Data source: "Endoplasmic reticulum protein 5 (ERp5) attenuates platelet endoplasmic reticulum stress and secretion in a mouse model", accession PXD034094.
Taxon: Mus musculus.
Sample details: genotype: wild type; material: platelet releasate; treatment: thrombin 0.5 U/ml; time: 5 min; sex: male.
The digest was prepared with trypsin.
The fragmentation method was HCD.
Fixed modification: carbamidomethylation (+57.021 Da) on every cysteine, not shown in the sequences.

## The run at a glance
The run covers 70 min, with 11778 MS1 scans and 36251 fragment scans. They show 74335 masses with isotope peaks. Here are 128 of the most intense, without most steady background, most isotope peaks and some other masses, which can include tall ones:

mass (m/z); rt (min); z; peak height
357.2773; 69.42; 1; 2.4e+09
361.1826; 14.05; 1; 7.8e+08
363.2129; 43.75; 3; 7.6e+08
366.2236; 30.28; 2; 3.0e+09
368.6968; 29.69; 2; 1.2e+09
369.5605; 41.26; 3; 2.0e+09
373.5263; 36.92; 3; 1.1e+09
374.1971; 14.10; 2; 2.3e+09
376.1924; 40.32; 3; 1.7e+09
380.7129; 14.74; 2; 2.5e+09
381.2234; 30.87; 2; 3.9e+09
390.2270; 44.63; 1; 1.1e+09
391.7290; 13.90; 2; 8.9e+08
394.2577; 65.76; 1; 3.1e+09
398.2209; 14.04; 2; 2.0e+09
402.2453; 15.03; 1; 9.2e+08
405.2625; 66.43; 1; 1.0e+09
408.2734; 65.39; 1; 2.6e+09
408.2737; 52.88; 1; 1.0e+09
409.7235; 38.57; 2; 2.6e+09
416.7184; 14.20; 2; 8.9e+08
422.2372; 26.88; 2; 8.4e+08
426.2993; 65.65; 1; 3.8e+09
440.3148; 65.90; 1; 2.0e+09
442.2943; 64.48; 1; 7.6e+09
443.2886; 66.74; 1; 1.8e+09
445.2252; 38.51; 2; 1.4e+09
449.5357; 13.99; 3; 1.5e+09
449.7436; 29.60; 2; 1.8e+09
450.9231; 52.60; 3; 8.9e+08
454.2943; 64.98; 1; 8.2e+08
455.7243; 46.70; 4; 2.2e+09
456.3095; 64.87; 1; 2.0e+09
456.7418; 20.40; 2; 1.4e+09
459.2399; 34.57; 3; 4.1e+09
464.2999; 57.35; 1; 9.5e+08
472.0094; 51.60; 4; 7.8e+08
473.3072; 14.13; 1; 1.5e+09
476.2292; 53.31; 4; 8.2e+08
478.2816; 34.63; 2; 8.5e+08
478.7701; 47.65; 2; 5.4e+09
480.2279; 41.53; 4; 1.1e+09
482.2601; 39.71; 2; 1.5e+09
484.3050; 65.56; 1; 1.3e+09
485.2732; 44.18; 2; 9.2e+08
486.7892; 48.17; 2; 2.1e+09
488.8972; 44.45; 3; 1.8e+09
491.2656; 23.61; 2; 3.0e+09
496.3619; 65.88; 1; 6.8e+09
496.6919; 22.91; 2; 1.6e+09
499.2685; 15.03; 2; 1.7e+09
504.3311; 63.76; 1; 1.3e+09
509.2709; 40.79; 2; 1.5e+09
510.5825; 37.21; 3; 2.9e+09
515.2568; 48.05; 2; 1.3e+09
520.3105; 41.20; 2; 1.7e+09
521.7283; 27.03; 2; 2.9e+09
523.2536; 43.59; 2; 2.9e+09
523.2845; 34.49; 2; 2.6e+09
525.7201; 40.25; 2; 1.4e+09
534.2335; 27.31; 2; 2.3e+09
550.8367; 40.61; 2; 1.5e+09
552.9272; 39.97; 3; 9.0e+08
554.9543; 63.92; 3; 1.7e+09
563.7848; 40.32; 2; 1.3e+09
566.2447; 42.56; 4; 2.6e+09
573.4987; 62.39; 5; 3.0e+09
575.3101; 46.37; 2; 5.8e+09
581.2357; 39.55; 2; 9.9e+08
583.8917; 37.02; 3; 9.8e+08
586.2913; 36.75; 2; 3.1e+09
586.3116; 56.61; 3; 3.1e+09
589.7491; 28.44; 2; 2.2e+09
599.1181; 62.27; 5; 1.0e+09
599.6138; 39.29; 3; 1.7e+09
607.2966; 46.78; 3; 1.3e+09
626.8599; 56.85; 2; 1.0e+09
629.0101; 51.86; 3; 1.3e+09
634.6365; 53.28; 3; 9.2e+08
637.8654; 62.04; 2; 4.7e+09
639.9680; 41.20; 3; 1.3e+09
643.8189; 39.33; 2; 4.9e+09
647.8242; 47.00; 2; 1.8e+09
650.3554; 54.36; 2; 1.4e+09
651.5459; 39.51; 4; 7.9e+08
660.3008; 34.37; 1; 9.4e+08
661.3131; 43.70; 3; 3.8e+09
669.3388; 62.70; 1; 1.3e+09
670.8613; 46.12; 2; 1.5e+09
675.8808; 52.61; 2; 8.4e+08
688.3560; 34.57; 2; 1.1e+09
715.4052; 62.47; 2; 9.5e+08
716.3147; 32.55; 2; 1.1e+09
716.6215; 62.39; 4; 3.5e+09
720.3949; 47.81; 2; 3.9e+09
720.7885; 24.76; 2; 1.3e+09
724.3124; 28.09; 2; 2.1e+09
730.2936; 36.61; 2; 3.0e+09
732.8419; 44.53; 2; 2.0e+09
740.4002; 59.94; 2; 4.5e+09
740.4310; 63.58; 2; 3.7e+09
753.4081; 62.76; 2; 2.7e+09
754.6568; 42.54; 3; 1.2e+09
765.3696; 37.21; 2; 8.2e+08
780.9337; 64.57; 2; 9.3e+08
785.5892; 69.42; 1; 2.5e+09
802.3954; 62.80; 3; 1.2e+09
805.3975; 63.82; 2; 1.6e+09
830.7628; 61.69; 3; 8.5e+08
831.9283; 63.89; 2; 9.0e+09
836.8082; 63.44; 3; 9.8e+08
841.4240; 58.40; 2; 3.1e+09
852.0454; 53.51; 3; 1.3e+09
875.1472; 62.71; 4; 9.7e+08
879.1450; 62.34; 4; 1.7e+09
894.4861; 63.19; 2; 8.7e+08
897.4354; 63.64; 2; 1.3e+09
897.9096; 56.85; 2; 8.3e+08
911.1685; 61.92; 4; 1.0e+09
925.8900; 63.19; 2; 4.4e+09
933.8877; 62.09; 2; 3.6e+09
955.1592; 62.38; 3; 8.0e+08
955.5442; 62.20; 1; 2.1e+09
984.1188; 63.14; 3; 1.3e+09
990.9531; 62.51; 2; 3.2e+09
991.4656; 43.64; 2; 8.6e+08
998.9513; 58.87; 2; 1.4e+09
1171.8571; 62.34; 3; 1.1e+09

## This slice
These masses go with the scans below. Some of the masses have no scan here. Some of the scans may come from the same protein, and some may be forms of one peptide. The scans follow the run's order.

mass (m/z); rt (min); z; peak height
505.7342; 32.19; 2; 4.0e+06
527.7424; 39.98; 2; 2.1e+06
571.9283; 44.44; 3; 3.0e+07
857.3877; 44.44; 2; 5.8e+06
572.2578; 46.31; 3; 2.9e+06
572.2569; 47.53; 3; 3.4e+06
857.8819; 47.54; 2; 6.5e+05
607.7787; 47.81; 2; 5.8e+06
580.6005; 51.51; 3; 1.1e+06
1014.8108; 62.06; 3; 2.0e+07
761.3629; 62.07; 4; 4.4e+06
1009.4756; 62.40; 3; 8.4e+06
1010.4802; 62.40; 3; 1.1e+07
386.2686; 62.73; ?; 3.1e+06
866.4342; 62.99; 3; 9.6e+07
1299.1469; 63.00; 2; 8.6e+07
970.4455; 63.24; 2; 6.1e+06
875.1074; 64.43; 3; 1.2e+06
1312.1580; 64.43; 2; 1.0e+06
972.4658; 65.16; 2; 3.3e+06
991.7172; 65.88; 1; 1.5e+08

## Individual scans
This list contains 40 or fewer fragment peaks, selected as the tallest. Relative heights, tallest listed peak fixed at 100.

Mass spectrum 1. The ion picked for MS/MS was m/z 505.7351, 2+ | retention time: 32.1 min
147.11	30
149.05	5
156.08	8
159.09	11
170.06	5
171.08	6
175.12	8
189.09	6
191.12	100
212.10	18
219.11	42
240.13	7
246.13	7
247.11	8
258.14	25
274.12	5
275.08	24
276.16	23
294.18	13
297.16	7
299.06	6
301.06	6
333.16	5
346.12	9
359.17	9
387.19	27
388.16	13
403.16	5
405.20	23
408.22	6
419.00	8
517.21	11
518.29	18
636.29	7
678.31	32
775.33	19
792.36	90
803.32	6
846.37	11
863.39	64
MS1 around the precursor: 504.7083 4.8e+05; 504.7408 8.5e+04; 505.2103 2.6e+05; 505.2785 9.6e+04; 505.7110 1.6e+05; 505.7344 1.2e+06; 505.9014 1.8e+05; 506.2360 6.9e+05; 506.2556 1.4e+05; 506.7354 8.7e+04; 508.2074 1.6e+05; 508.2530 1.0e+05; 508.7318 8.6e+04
Peak labels:
y1 +K: 147.11
y2 +E: 276.16
y3 +E: 405.20
y4 +I: 518.29
y5 +C: 678.31
y6 +N: 792.36
y7 +A: 863.39
b2 +FA: 219.11
b3 +N: 333.16
y2-H2O: 258.14
y3-H2O: 387.19
y6-NH3: 775.33
y7-NH3: 846.37
a2: 191.12
internal-CI-CO: 246.13
internal-CI: 274.12
internal-NC: 275.08
internal-ANC: 346.12
internal-NCI: 388.16
internal-CIE: 403.16
internal-NCIE: 517.21
Assignment: FANCIEEK
Probability: 99%
Also possible: -

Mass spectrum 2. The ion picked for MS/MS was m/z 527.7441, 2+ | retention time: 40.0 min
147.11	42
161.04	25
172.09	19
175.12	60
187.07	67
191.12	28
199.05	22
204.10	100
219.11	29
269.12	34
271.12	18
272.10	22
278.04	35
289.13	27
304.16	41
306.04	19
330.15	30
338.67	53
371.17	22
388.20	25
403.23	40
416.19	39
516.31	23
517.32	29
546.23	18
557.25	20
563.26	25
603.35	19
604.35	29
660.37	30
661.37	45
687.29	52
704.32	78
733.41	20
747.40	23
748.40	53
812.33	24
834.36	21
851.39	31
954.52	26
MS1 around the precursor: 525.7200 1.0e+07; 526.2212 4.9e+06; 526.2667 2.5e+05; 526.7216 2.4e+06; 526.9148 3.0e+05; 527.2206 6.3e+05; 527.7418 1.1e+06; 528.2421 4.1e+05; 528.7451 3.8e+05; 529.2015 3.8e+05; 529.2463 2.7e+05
Peak labels:
y2 +AN: 204.10
b2 +CK: 289.13
b5 +PNG: 557.25
b6 +F: 704.32
b7 +F: 851.39
y2-NH3: 187.07
b2-H2O: 271.12
b2-NH3: 272.10
b6-NH3: 687.29
b7-NH3: 834.36
internal-PNGF: 416.19
internal-PNGFF: 563.26
Assignment: CKPNGFFAN
Probability: 98%
Also possible: -

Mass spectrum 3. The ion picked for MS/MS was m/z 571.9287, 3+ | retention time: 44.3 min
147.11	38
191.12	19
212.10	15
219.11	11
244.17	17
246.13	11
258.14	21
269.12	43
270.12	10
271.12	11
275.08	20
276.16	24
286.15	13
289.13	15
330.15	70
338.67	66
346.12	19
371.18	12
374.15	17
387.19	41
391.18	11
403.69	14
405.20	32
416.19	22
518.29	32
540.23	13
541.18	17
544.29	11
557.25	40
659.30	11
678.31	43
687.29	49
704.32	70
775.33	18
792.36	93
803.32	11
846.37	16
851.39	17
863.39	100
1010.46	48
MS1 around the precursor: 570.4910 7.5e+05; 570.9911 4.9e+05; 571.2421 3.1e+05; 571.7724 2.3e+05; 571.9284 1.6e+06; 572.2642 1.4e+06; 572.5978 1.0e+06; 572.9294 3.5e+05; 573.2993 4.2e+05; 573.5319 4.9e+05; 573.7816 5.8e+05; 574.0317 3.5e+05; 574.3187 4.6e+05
Relative to scan 2, this peptide measures about 659.29 Da heavier. The peaks in common include that scan's b2, b5, b6 and b7. Shifted by that mass: that scan's y2 to 863.39 (y7 here).
Peak labels:
y1 +K: 147.11
y2 +E: 276.16
y3 +E: 405.20
y4 +I: 518.29
y5 +C: 678.31
y6 +N: 792.36
y7 +A: 863.39
y8 +F: 1010.46
b2 +CK: 289.13
b5 +PNG: 557.25
b6 +F: 704.32
b7 +F: 851.39
y2-H2O: 258.14
y3-H2O: 387.19
y6-NH3: 775.33
y7-NH3: 846.37
b2-H2O: 271.12
b5-NH3: 540.23
b5-H2O(2+): 270.12
b6-NH3: 687.29
internal-FA-CO: 191.12
internal-PN: 212.10
internal-FA: 219.11
internal-PNG: 269.12
internal-NC: 275.08
internal-ANC: 346.12
internal-PNGF: 416.19
Assignment: CKPNGFFANCIEEK
Probability: 99%
Also possible: -

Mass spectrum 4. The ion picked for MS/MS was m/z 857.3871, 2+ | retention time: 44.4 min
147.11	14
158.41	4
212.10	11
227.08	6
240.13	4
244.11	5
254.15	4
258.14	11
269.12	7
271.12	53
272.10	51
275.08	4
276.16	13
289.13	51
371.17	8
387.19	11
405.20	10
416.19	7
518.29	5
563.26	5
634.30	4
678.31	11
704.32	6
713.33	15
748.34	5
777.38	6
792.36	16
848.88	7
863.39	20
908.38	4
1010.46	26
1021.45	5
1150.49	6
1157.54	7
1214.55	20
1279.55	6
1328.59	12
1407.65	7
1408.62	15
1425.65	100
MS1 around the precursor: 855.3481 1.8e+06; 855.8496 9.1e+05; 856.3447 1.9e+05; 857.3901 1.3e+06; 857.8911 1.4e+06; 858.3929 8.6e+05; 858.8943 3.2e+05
The same neutral mass as scan 3, at another charge and at about the same time. Shared peaks include scan 3's b6, y1, y2, y3, y5, y6, y7 and y8.
Peak labels:
y1 +K: 147.11
y2 +E: 276.16
y3 +E: 405.20
y5 +CI: 678.31
y6 +N: 792.36
y7 +A: 863.39
y8 +F: 1010.46
y9 +F: 1157.54
y10 +G: 1214.55
y11 +N: 1328.59
y12 +P: 1425.65
y12(2+): 713.33
y13(2+) +K: 777.38
b2 +CK: 289.13
b6: 704.32
y2-H2O: 258.14
y3-H2O: 387.19
y12-H2O: 1407.65
y12-NH3: 1408.62
b2-H2O: 271.12
b2-NH3: 272.10
p-NH3(2+): 848.88
internal-PN: 212.10
internal-PNG: 269.12
internal-NC: 275.08
internal-PNGF: 416.19
internal-PNGFF: 563.26
internal-PNGFFA: 634.30
Assignment: CKPNGFFANCIEEK
Probability: 99%
Also possible: -

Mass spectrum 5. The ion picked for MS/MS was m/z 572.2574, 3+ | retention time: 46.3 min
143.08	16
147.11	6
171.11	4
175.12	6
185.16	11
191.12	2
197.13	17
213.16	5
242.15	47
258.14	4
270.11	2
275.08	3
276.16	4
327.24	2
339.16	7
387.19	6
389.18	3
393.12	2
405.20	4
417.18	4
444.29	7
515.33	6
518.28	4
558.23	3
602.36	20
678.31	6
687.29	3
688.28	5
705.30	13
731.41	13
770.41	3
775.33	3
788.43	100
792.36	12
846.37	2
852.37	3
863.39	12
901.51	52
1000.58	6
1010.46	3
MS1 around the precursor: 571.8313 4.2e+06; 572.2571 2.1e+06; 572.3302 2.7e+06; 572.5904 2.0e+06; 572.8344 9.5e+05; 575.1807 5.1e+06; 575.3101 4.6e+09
Compared with scan 3, the neutral mass is about 0.99 Da heavier. Recurring here: that scan's y1, y2, y3, y4, y5, y6, y7 and y8. Moved by the same mass: that scan's b5 to 558.23, b6 to 705.30, b7 to 852.37.
Peak labels:
y1 +K: 147.11
y2 +E: 276.16
y3 +E: 405.20
y4 +I: 518.28
y5 +C: 678.31
y6 +N: 792.36
y7 +A: 863.39
y8 +F: 1010.46
b5: 558.23
b6 +F: 705.30
b7 +F: 852.37
y2-H2O: 258.14
y3-H2O: 387.19
y6-NH3: 775.33
y7-NH3: 846.37
b6-H2O: 687.29
b6-NH3: 688.28
internal-PN(+0.98)G: 270.11
internal-PN(+0.98)GF: 417.18
Assignment: CKPN(+0.98)GFFANCIEEK
Probability: 95%
Also possible: -

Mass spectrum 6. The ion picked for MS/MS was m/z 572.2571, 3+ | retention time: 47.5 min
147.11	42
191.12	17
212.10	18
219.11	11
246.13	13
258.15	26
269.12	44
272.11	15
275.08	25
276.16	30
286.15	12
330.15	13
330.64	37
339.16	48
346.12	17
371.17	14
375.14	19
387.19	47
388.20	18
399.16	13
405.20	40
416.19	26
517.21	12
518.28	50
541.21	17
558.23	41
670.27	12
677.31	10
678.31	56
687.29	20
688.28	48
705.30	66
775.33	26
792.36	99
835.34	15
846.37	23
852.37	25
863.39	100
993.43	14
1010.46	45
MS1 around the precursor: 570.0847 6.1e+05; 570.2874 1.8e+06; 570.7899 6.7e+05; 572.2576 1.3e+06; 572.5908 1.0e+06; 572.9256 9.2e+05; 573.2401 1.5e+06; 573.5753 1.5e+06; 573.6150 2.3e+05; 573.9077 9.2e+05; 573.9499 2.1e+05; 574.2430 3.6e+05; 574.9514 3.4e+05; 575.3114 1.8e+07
Same precursor as scan 5. Shared peaks include that scan's y1, y2, y3, y4, y5, y6, y7 and y8.
Peak labels:
y1 +K: 147.11
y2 +E: 276.16
y3 +E: 405.20
y4 +I: 518.28
y5 +C: 678.31
y6 +N: 792.36
y7 +A: 863.39
y8 +F: 1010.46
b5: 558.23
b6 +F: 705.30
b7 +F: 852.37
y2-H2O: 258.15
y3-H2O: 387.19
y6-NH3: 775.33
y7-NH3: 846.37
y8-NH3: 993.43
b2-NH3: 272.11
b5-NH3: 541.21
b6-H2O: 687.29
b6-NH3: 688.28
b7-NH3: 835.34
a6: 677.31
internal-FA-CO: 191.12
internal-FA: 219.11
internal-NC: 275.08
internal-ANC: 346.12
internal-NCIE: 517.21
Assignment: CKPN(+0.98)GFFANCIEEK
Probability: 90%
Also possible: -

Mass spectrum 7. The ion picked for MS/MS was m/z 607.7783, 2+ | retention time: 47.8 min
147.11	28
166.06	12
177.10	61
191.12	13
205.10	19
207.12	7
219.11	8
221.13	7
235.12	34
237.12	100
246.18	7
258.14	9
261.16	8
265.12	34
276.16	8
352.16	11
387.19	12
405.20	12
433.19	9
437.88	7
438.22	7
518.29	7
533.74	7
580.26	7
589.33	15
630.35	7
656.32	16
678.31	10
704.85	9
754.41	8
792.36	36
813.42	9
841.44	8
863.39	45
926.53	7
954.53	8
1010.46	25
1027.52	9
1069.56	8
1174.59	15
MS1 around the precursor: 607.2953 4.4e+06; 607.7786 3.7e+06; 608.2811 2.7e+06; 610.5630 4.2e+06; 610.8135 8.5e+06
Against scan 1, the neutral mass is about 204.09 Da heavier. Shared peaks include scan 1's y1, y2, y3, y5, y6 and y7.
Peak labels:
y1 +K: 147.11
y2 +E: 276.16
y3 +E: 405.20
y5 +CI: 678.31
y6 +N: 792.36
y7 +A: 863.39
y8 +F: 1010.46
b2 +GF: 205.10
b3 +F: 352.16
y2-H2O: 258.14
y3-H2O: 387.19
a2: 177.10
internal-FA-CO: 191.12
internal-FA: 219.11
Assignment: GFFANCIEEK
Probability: 99%
Also possible: -

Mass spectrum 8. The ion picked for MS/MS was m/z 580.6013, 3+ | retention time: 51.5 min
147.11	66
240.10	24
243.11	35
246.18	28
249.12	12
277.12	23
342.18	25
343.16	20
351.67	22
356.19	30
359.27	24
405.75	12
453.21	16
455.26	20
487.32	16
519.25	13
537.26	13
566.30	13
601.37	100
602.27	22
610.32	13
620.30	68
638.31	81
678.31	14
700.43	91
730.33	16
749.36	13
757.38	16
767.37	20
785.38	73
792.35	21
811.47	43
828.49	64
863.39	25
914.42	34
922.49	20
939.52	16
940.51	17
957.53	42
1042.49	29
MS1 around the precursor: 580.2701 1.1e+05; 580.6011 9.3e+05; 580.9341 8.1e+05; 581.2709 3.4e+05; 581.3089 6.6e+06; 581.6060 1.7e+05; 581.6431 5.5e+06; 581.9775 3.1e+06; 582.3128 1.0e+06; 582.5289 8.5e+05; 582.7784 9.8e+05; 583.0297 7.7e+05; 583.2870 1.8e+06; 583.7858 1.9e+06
Peak labels:
y1 +K: 147.11
y5: 678.31
y6 +N: 792.35
y7 +A: 863.39
b6: 730.33
Assignment: (+26.02)-CKPNGFFANCIEEK
Probability: 30%
Also possible: -

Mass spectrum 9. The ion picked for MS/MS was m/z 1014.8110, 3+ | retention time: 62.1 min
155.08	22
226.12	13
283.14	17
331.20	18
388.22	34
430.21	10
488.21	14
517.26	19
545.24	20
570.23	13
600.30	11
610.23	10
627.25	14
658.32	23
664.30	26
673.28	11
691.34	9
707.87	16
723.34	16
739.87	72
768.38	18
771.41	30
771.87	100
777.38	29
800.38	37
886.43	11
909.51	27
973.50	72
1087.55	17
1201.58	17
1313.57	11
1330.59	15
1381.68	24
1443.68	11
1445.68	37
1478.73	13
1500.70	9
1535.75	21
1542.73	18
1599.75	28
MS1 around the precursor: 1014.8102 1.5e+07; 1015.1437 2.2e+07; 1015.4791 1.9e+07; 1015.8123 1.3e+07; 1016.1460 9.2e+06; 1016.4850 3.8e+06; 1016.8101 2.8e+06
Peak labels:
y3 +PSK: 331.20
y4 +G: 388.22
y5 +E: 517.26
y6 +M(+15.99): 664.30
y7 +L: 777.38
y9 +PV: 973.50
y10 +N: 1087.55
y11 +N: 1201.58
y13 +PM(+15.99): 1445.68
y13(2+): 723.34
y14 +P: 1542.73
y14(2+): 771.87
y15 +G: 1599.75
y15(2+): 800.38
b2 +GP: 155.08
b3 +Q: 283.14
b4 +F: 430.21
b5 +D: 545.24
b6 +L: 658.32
b7 +I: 771.41
b8 +D: 886.43
b12: 1330.59
b13 +I: 1443.68
b14 +G: 1500.70
y6-CH4SO: 600.30
y9-CH4SO: 909.51
y13-CH4SO: 1381.68
y13-CH4SO(2+): 691.34
y14-CH4SO: 1478.73
y14-CH4SO(2+): 739.87
y15-CH4SO: 1535.75
y15-CH4SO(2+): 768.38
b12-NH3: 1313.57
internal-PQ: 226.12
internal-PQFD: 488.21
internal-PPM(+15.99)NN: 570.23
Assignment: GPQFDLIDESNNIGPPM(+15.99)NNPVLM(+15.99)EGPSK
Probability: 99%
Also possible: -

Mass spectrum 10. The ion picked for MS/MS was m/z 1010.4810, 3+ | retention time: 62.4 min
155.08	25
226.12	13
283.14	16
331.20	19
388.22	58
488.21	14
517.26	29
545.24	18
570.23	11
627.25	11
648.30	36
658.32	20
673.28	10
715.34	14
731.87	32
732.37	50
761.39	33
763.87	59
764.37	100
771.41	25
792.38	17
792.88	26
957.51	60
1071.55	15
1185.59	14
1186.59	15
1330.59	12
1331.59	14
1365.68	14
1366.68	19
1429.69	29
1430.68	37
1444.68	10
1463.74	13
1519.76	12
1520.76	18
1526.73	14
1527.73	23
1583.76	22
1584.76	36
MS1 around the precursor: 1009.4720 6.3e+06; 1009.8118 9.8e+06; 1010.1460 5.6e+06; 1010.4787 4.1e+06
Peak labels:
y3 +PSK: 331.20
y4 +G: 388.22
y5 +E: 517.26
y6 +M: 648.30
y7 +L: 761.39
y9 +PV: 957.51
y10 +N: 1071.55
y11 +N: 1185.59
y13 +PM(+15.99): 1429.69
y13(2+): 715.34
y14 +P: 1526.73
y14(2+): 763.87
y15 +G: 1583.76
y15(2+): 792.38
b2 +GP: 155.08
b3 +Q: 283.14
b5 +FD: 545.24
b6 +L: 658.32
b7 +I: 771.41
b12: 1330.59
y13-CH4SO: 1365.68
y14-CH4SO(2+): 731.87
y15-CH4SO: 1519.76
internal-PQ: 226.12
internal-PQFD: 488.21
y14-CH4SO(2+)+i: 732.37
y14(2+)+i: 764.37
y15(2+)+i: 792.88
y11+i: 1186.59
b12+i: 1331.59
y13-CH4SO+i: 1366.68
y13+i: 1430.68
y15-CH4SO+i: 1520.76
y14+i: 1527.73
y15+i: 1584.76
Assignment: GPQFDLIDESNNIGPPM(+15.99)NNPVLMEGPSK at M+3
Probability: 85%
Also possible: GPQFDLIDESNNIGPP(+15.99)MNNPVLMEGPSK at M+3 [5%]
The fragments leave the site open.

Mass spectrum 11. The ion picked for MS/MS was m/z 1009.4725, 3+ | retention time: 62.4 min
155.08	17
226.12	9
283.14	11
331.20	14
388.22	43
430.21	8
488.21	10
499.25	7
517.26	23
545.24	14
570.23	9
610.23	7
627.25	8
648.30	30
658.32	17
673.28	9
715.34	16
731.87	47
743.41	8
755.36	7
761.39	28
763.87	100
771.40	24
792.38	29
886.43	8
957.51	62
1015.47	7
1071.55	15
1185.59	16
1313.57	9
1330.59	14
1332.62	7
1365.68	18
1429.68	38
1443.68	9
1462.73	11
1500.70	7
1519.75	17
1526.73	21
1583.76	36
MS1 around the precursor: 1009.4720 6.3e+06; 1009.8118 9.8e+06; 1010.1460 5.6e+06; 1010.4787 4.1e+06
Compared with scan 9, the neutral mass is about 16.02 Da lighter. The peaks in common include scan 9's b7, b8, b12, b13, b14, y3, y4 and y5. Moved by the same mass, divided by the ion's charge: scan 9's y9 to 957.51, y10 to 1071.55, y11 to 1185.59, y13 to 1429.68, y13(2+) to 715.34.
Peak labels:
y3 +PSK: 331.20
y4 +G: 388.22
y5 +E: 517.26
y6 +M: 648.30
y7 +L: 761.39
y9 +PV: 957.51
y10 +N: 1071.55
y11 +N: 1185.59
y12 +M(+15.99): 1332.62
y13 +P: 1429.68
y13(2+): 715.34
y14 +P: 1526.73
y14(2+): 763.87
y15 +G: 1583.76
y15(2+): 792.38
b2 +GP: 155.08
b3 +Q: 283.14
b4 +F: 430.21
b5 +D: 545.24
b6 +L: 658.32
b7 +I: 771.40
b8 +D: 886.43
b9 +E: 1015.47
b12 +SNN: 1330.59
b13 +I: 1443.68
b14 +G: 1500.70
y5-H2O: 499.25
y13-CH4SO: 1365.68
y14-CH4SO: 1462.73
y14-CH4SO(2+): 731.87
y14-NH3(2+): 755.36
y15-CH4SO: 1519.75
b12-NH3: 1313.57
a7: 743.41
internal-PQ: 226.12
internal-PQFD: 488.21
Assignment: GPQFDLIDESNNIGPPM(+15.99)NNPVLMEGPSK
Probability: 90%
Also possible: -

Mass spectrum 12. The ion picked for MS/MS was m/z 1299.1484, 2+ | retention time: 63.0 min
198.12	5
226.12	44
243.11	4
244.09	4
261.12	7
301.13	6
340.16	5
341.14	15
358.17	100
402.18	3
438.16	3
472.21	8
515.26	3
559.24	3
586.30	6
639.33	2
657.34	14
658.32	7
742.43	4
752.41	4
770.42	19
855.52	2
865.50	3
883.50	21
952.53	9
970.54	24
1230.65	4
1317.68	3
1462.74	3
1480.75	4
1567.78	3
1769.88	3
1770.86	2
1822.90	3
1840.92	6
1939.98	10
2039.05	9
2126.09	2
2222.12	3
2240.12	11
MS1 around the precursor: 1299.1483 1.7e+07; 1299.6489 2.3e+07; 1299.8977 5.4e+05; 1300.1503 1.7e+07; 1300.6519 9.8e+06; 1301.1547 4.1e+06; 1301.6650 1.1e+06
Peak labels:
y2 +QN: 261.12
y3 +P: 358.17
y4 +N: 472.21
b2 +HY: 301.13
b3 +T: 402.18
b4 +I: 515.26
b5 +A: 586.30
b6 +A: 657.34
b7 +L: 770.42
b8 +L: 883.50
b9 +S: 970.54
b11 +PY: 1230.65
b12 +S: 1317.68
b13 +Y: 1480.75
b14 +S: 1567.78
b16 +TT: 1769.88
b17 +A: 1840.92
b18 +V: 1939.98
b19 +V: 2039.05
b20 +S: 2126.09
b21 +N: 2240.12
y2-H2O: 243.11
y2-NH3: 244.09
y3-H2O: 340.16
y3-NH3: 341.14
b6-H2O: 639.33
b7-H2O: 752.41
b8-H2O: 865.50
b9-H2O: 952.53
b13-H2O: 1462.74
b17-H2O: 1822.90
b21-H2O: 2222.12
a7: 742.43
internal-PQ-CO: 198.12
internal-PQ: 226.12
Assignment: HYTIAALLSPYSYSTTAVVSNPQN
Probability: 99%
Also possible: -

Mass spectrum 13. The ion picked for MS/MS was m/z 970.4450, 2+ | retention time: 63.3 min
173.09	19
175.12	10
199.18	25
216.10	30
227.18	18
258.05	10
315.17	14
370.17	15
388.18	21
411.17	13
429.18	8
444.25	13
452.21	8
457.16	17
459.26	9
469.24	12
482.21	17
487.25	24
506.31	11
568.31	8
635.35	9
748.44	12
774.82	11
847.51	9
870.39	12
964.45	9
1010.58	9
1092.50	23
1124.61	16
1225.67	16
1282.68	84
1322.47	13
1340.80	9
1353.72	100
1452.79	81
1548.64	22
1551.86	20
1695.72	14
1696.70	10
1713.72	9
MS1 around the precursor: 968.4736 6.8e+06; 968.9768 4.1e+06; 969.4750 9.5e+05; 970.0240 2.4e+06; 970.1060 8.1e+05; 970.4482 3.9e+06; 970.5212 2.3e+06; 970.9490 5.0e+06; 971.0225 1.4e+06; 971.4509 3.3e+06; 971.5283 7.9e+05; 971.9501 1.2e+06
Peak labels:
y7: 870.39
y14: 1713.72
b2 +IL: 227.18
b13: 1548.64
b14 +F: 1695.72
y14-NH3: 1696.70
a2: 199.18
Assignment: ILTEQNQDQPEDDFII plus a sodium ion in place of a proton (+21.982 Da), site not determined
Probability: 40%
Also possible: -

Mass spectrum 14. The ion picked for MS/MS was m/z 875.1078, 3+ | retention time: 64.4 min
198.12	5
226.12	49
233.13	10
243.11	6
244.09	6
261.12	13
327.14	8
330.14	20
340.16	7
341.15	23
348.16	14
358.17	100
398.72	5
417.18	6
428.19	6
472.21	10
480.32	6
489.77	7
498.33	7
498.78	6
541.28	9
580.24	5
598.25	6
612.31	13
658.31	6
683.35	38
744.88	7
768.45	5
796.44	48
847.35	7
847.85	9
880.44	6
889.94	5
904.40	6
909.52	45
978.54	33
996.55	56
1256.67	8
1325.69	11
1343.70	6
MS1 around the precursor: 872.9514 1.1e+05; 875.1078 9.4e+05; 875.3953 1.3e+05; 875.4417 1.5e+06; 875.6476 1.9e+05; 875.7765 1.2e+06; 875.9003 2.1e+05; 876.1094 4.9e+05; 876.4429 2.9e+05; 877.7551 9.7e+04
Relative to scan 12, this peptide measures about 26.02 Da heavier. The peaks in common include scan 12's y2, y3 and y4. Moved by the same mass: that scan's b2 to 327.14, b3 to 428.19, b4 to 541.28, b5 to 612.31, b6 to 683.35.
Peak labels:
y2 +QN: 261.12
y3 +P: 358.17
y4 +N: 472.21
y6 +VS: 658.31
b2 +(+26.02)-HY: 327.14
b3 +T: 428.19
b4 +I: 541.28
b5 +A: 612.31
b6 +A: 683.35
b7 +L: 796.44
b7(2+): 398.72
b8 +L: 909.52
b9 +S: 996.55
b9(2+): 498.78
b11 +PY: 1256.67
b12 +S: 1343.70
y2-H2O: 243.11
y2-NH3: 244.09
y3-H2O: 340.16
y3-NH3: 341.15
b9-H2O: 978.54
b9-H2O(2+): 489.77
b12-H2O: 1325.69
b13-H2O(2+): 744.88
internal-PQ-CO: 198.12
internal-PQ: 226.12
internal-SPY-H2O: 330.14
internal-SPY: 348.16
internal-PYSYS: 598.25
Assignment: (+26.02)-HYTIAALLSPYSYSTTAVVSNPQN
Probability: 85%
Also possible: -

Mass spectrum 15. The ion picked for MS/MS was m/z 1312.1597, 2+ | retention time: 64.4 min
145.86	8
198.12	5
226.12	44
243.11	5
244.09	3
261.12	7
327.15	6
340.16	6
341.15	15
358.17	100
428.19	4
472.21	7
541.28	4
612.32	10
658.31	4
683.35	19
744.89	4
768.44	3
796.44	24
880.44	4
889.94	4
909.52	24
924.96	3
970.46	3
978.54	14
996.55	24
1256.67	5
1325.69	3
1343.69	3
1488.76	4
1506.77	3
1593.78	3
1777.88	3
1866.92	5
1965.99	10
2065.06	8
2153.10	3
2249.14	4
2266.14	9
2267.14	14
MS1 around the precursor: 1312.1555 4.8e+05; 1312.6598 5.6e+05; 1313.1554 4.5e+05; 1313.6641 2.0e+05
Same neutral mass as scan 14, at another charge and at about the same time. Recurring here: scan 14's b8, b9, b11, b12, y2, y3, y4 and y6.
Peak labels:
y2 +QN: 261.12
y3 +P: 358.17
y4 +N: 472.21
y6 +VS: 658.31
b2 +(+26.02)-HY: 327.15
b3 +T: 428.19
b4 +I: 541.28
b5 +A: 612.32
b6 +A: 683.35
b7 +L: 796.44
b8 +L: 909.52
b9 +S: 996.55
b11 +PY: 1256.67
b12 +S: 1343.69
b13 +Y: 1506.77
b14 +S: 1593.78
b17 +TTA: 1866.92
b18 +V: 1965.99
b19 +V: 2065.06
b21 +SN: 2266.14
y2-H2O: 243.11
y2-NH3: 244.09
y3-H2O: 340.16
y3-NH3: 341.15
b9-H2O: 978.54
b12-H2O: 1325.69
b13-H2O: 1488.76
b13-H2O(2+): 744.89
b16-H2O: 1777.88
b17-H2O(2+): 924.96
b21-NH3: 2249.14
a7: 768.44
internal-PQ-CO: 198.12
internal-PQ: 226.12
b21+i: 2267.14
Assignment: (+26.02)-HYTIAALLSPYSYSTTAVVSNPQN
Probability: 70%
Also possible: -

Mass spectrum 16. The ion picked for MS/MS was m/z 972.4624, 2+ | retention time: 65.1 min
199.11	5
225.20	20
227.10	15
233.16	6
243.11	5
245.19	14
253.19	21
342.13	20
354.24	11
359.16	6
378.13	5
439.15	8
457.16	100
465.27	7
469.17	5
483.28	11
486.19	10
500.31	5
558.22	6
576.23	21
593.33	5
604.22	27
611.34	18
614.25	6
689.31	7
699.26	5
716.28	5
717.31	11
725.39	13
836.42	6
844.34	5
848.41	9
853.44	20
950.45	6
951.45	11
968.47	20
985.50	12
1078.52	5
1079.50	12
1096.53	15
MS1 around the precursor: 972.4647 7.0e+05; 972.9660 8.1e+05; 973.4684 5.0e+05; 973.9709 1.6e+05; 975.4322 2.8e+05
Peak labels:
y2 +II: 245.19
y7: 848.41
b2 +(+26.02)-IL: 253.19
b3 +T: 354.24
b4 +E: 483.28
b5 +Q: 611.34
b6 +N: 725.39
b7 +Q: 853.44
b8 +D: 968.47
b9 +Q: 1096.53
b4-H2O: 465.27
b5-H2O: 593.33
b7-NH3: 836.42
b8-H2O: 950.45
b8-NH3: 951.45
b9-H2O: 1078.52
b9-NH3: 1079.50
a2: 225.20
internal-PE-CO: 199.11
internal-PE: 227.10
internal-QN: 243.11
internal-PED: 342.13
internal-TEQ: 359.16
internal-DDF: 378.13
internal-PEDD: 457.16
internal-QNQD: 486.19
internal-PEDDF: 604.22
internal-PEDDFI: 717.31
Assignment: (+26.02)-ILTEQNQDQPEDDFII
Probability: 80%
Also possible: -

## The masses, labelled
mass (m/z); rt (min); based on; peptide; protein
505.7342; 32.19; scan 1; FANCIEEK; Srgn
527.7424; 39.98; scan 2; CKPNGFFAN; Srgn
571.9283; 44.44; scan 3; CKPNGFFANCIEEK; Srgn
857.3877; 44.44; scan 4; CKPNGFFANCIEEK; Srgn
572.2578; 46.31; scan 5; CKPN(+0.98)GFFANCIEEK; Srgn
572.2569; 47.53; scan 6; CKPN(+0.98)GFFANCIEEK; Srgn
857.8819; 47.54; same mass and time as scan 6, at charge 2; CKPN(+0.98)GFFANCIEEK; Srgn
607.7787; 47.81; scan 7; GFFANCIEEK; Srgn
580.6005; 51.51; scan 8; (+26.02)-CKPNGFFANCIEEK (only a guess); Srgn, if the peptide is right
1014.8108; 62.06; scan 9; GPQFDLIDESNNIGPPM(+15.99)NNPVLM(+15.99)EGPSK; Srgn
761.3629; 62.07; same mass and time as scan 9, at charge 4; GPQFDLIDESNNIGPPM(+15.99)NNPVLM(+15.99)EGPSK; Srgn
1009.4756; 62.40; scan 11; GPQFDLIDESNNIGPPM(+15.99)NNPVLMEGPSK; Srgn
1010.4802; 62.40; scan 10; GPQFDLIDESNNIGPPM(+15.99)NNPVLMEGPSK at M+3 (site uncertain); Srgn
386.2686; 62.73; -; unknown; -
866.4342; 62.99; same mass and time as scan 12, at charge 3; HYTIAALLSPYSYSTTAVVSNPQN; Ttr
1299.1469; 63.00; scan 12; HYTIAALLSPYSYSTTAVVSNPQN; Ttr
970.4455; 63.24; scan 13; ILTEQNQDQPEDDFII and a sodium ion in place of a proton (+21.982 Da), position not fixed by the fragments (only a guess); Srgn, if the peptide is right
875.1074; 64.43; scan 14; (+26.02)-HYTIAALLSPYSYSTTAVVSNPQN; Ttr
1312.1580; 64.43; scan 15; (+26.02)-HYTIAALLSPYSYSTTAVVSNPQN (uncertain); Ttr, if the peptide is right
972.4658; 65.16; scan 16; (+26.02)-ILTEQNQDQPEDDFII (uncertain); Srgn, if the peptide is right
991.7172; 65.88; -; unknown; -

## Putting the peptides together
- Scans 1, 2, 3, 4, 5, 6, 7, 9, 10 and 11: 5 peptides of Serglycin (Srgn, P13609). These scans cover residues 38-79 of its 152 residues. Scans 8, 13 and 16 may belong here too.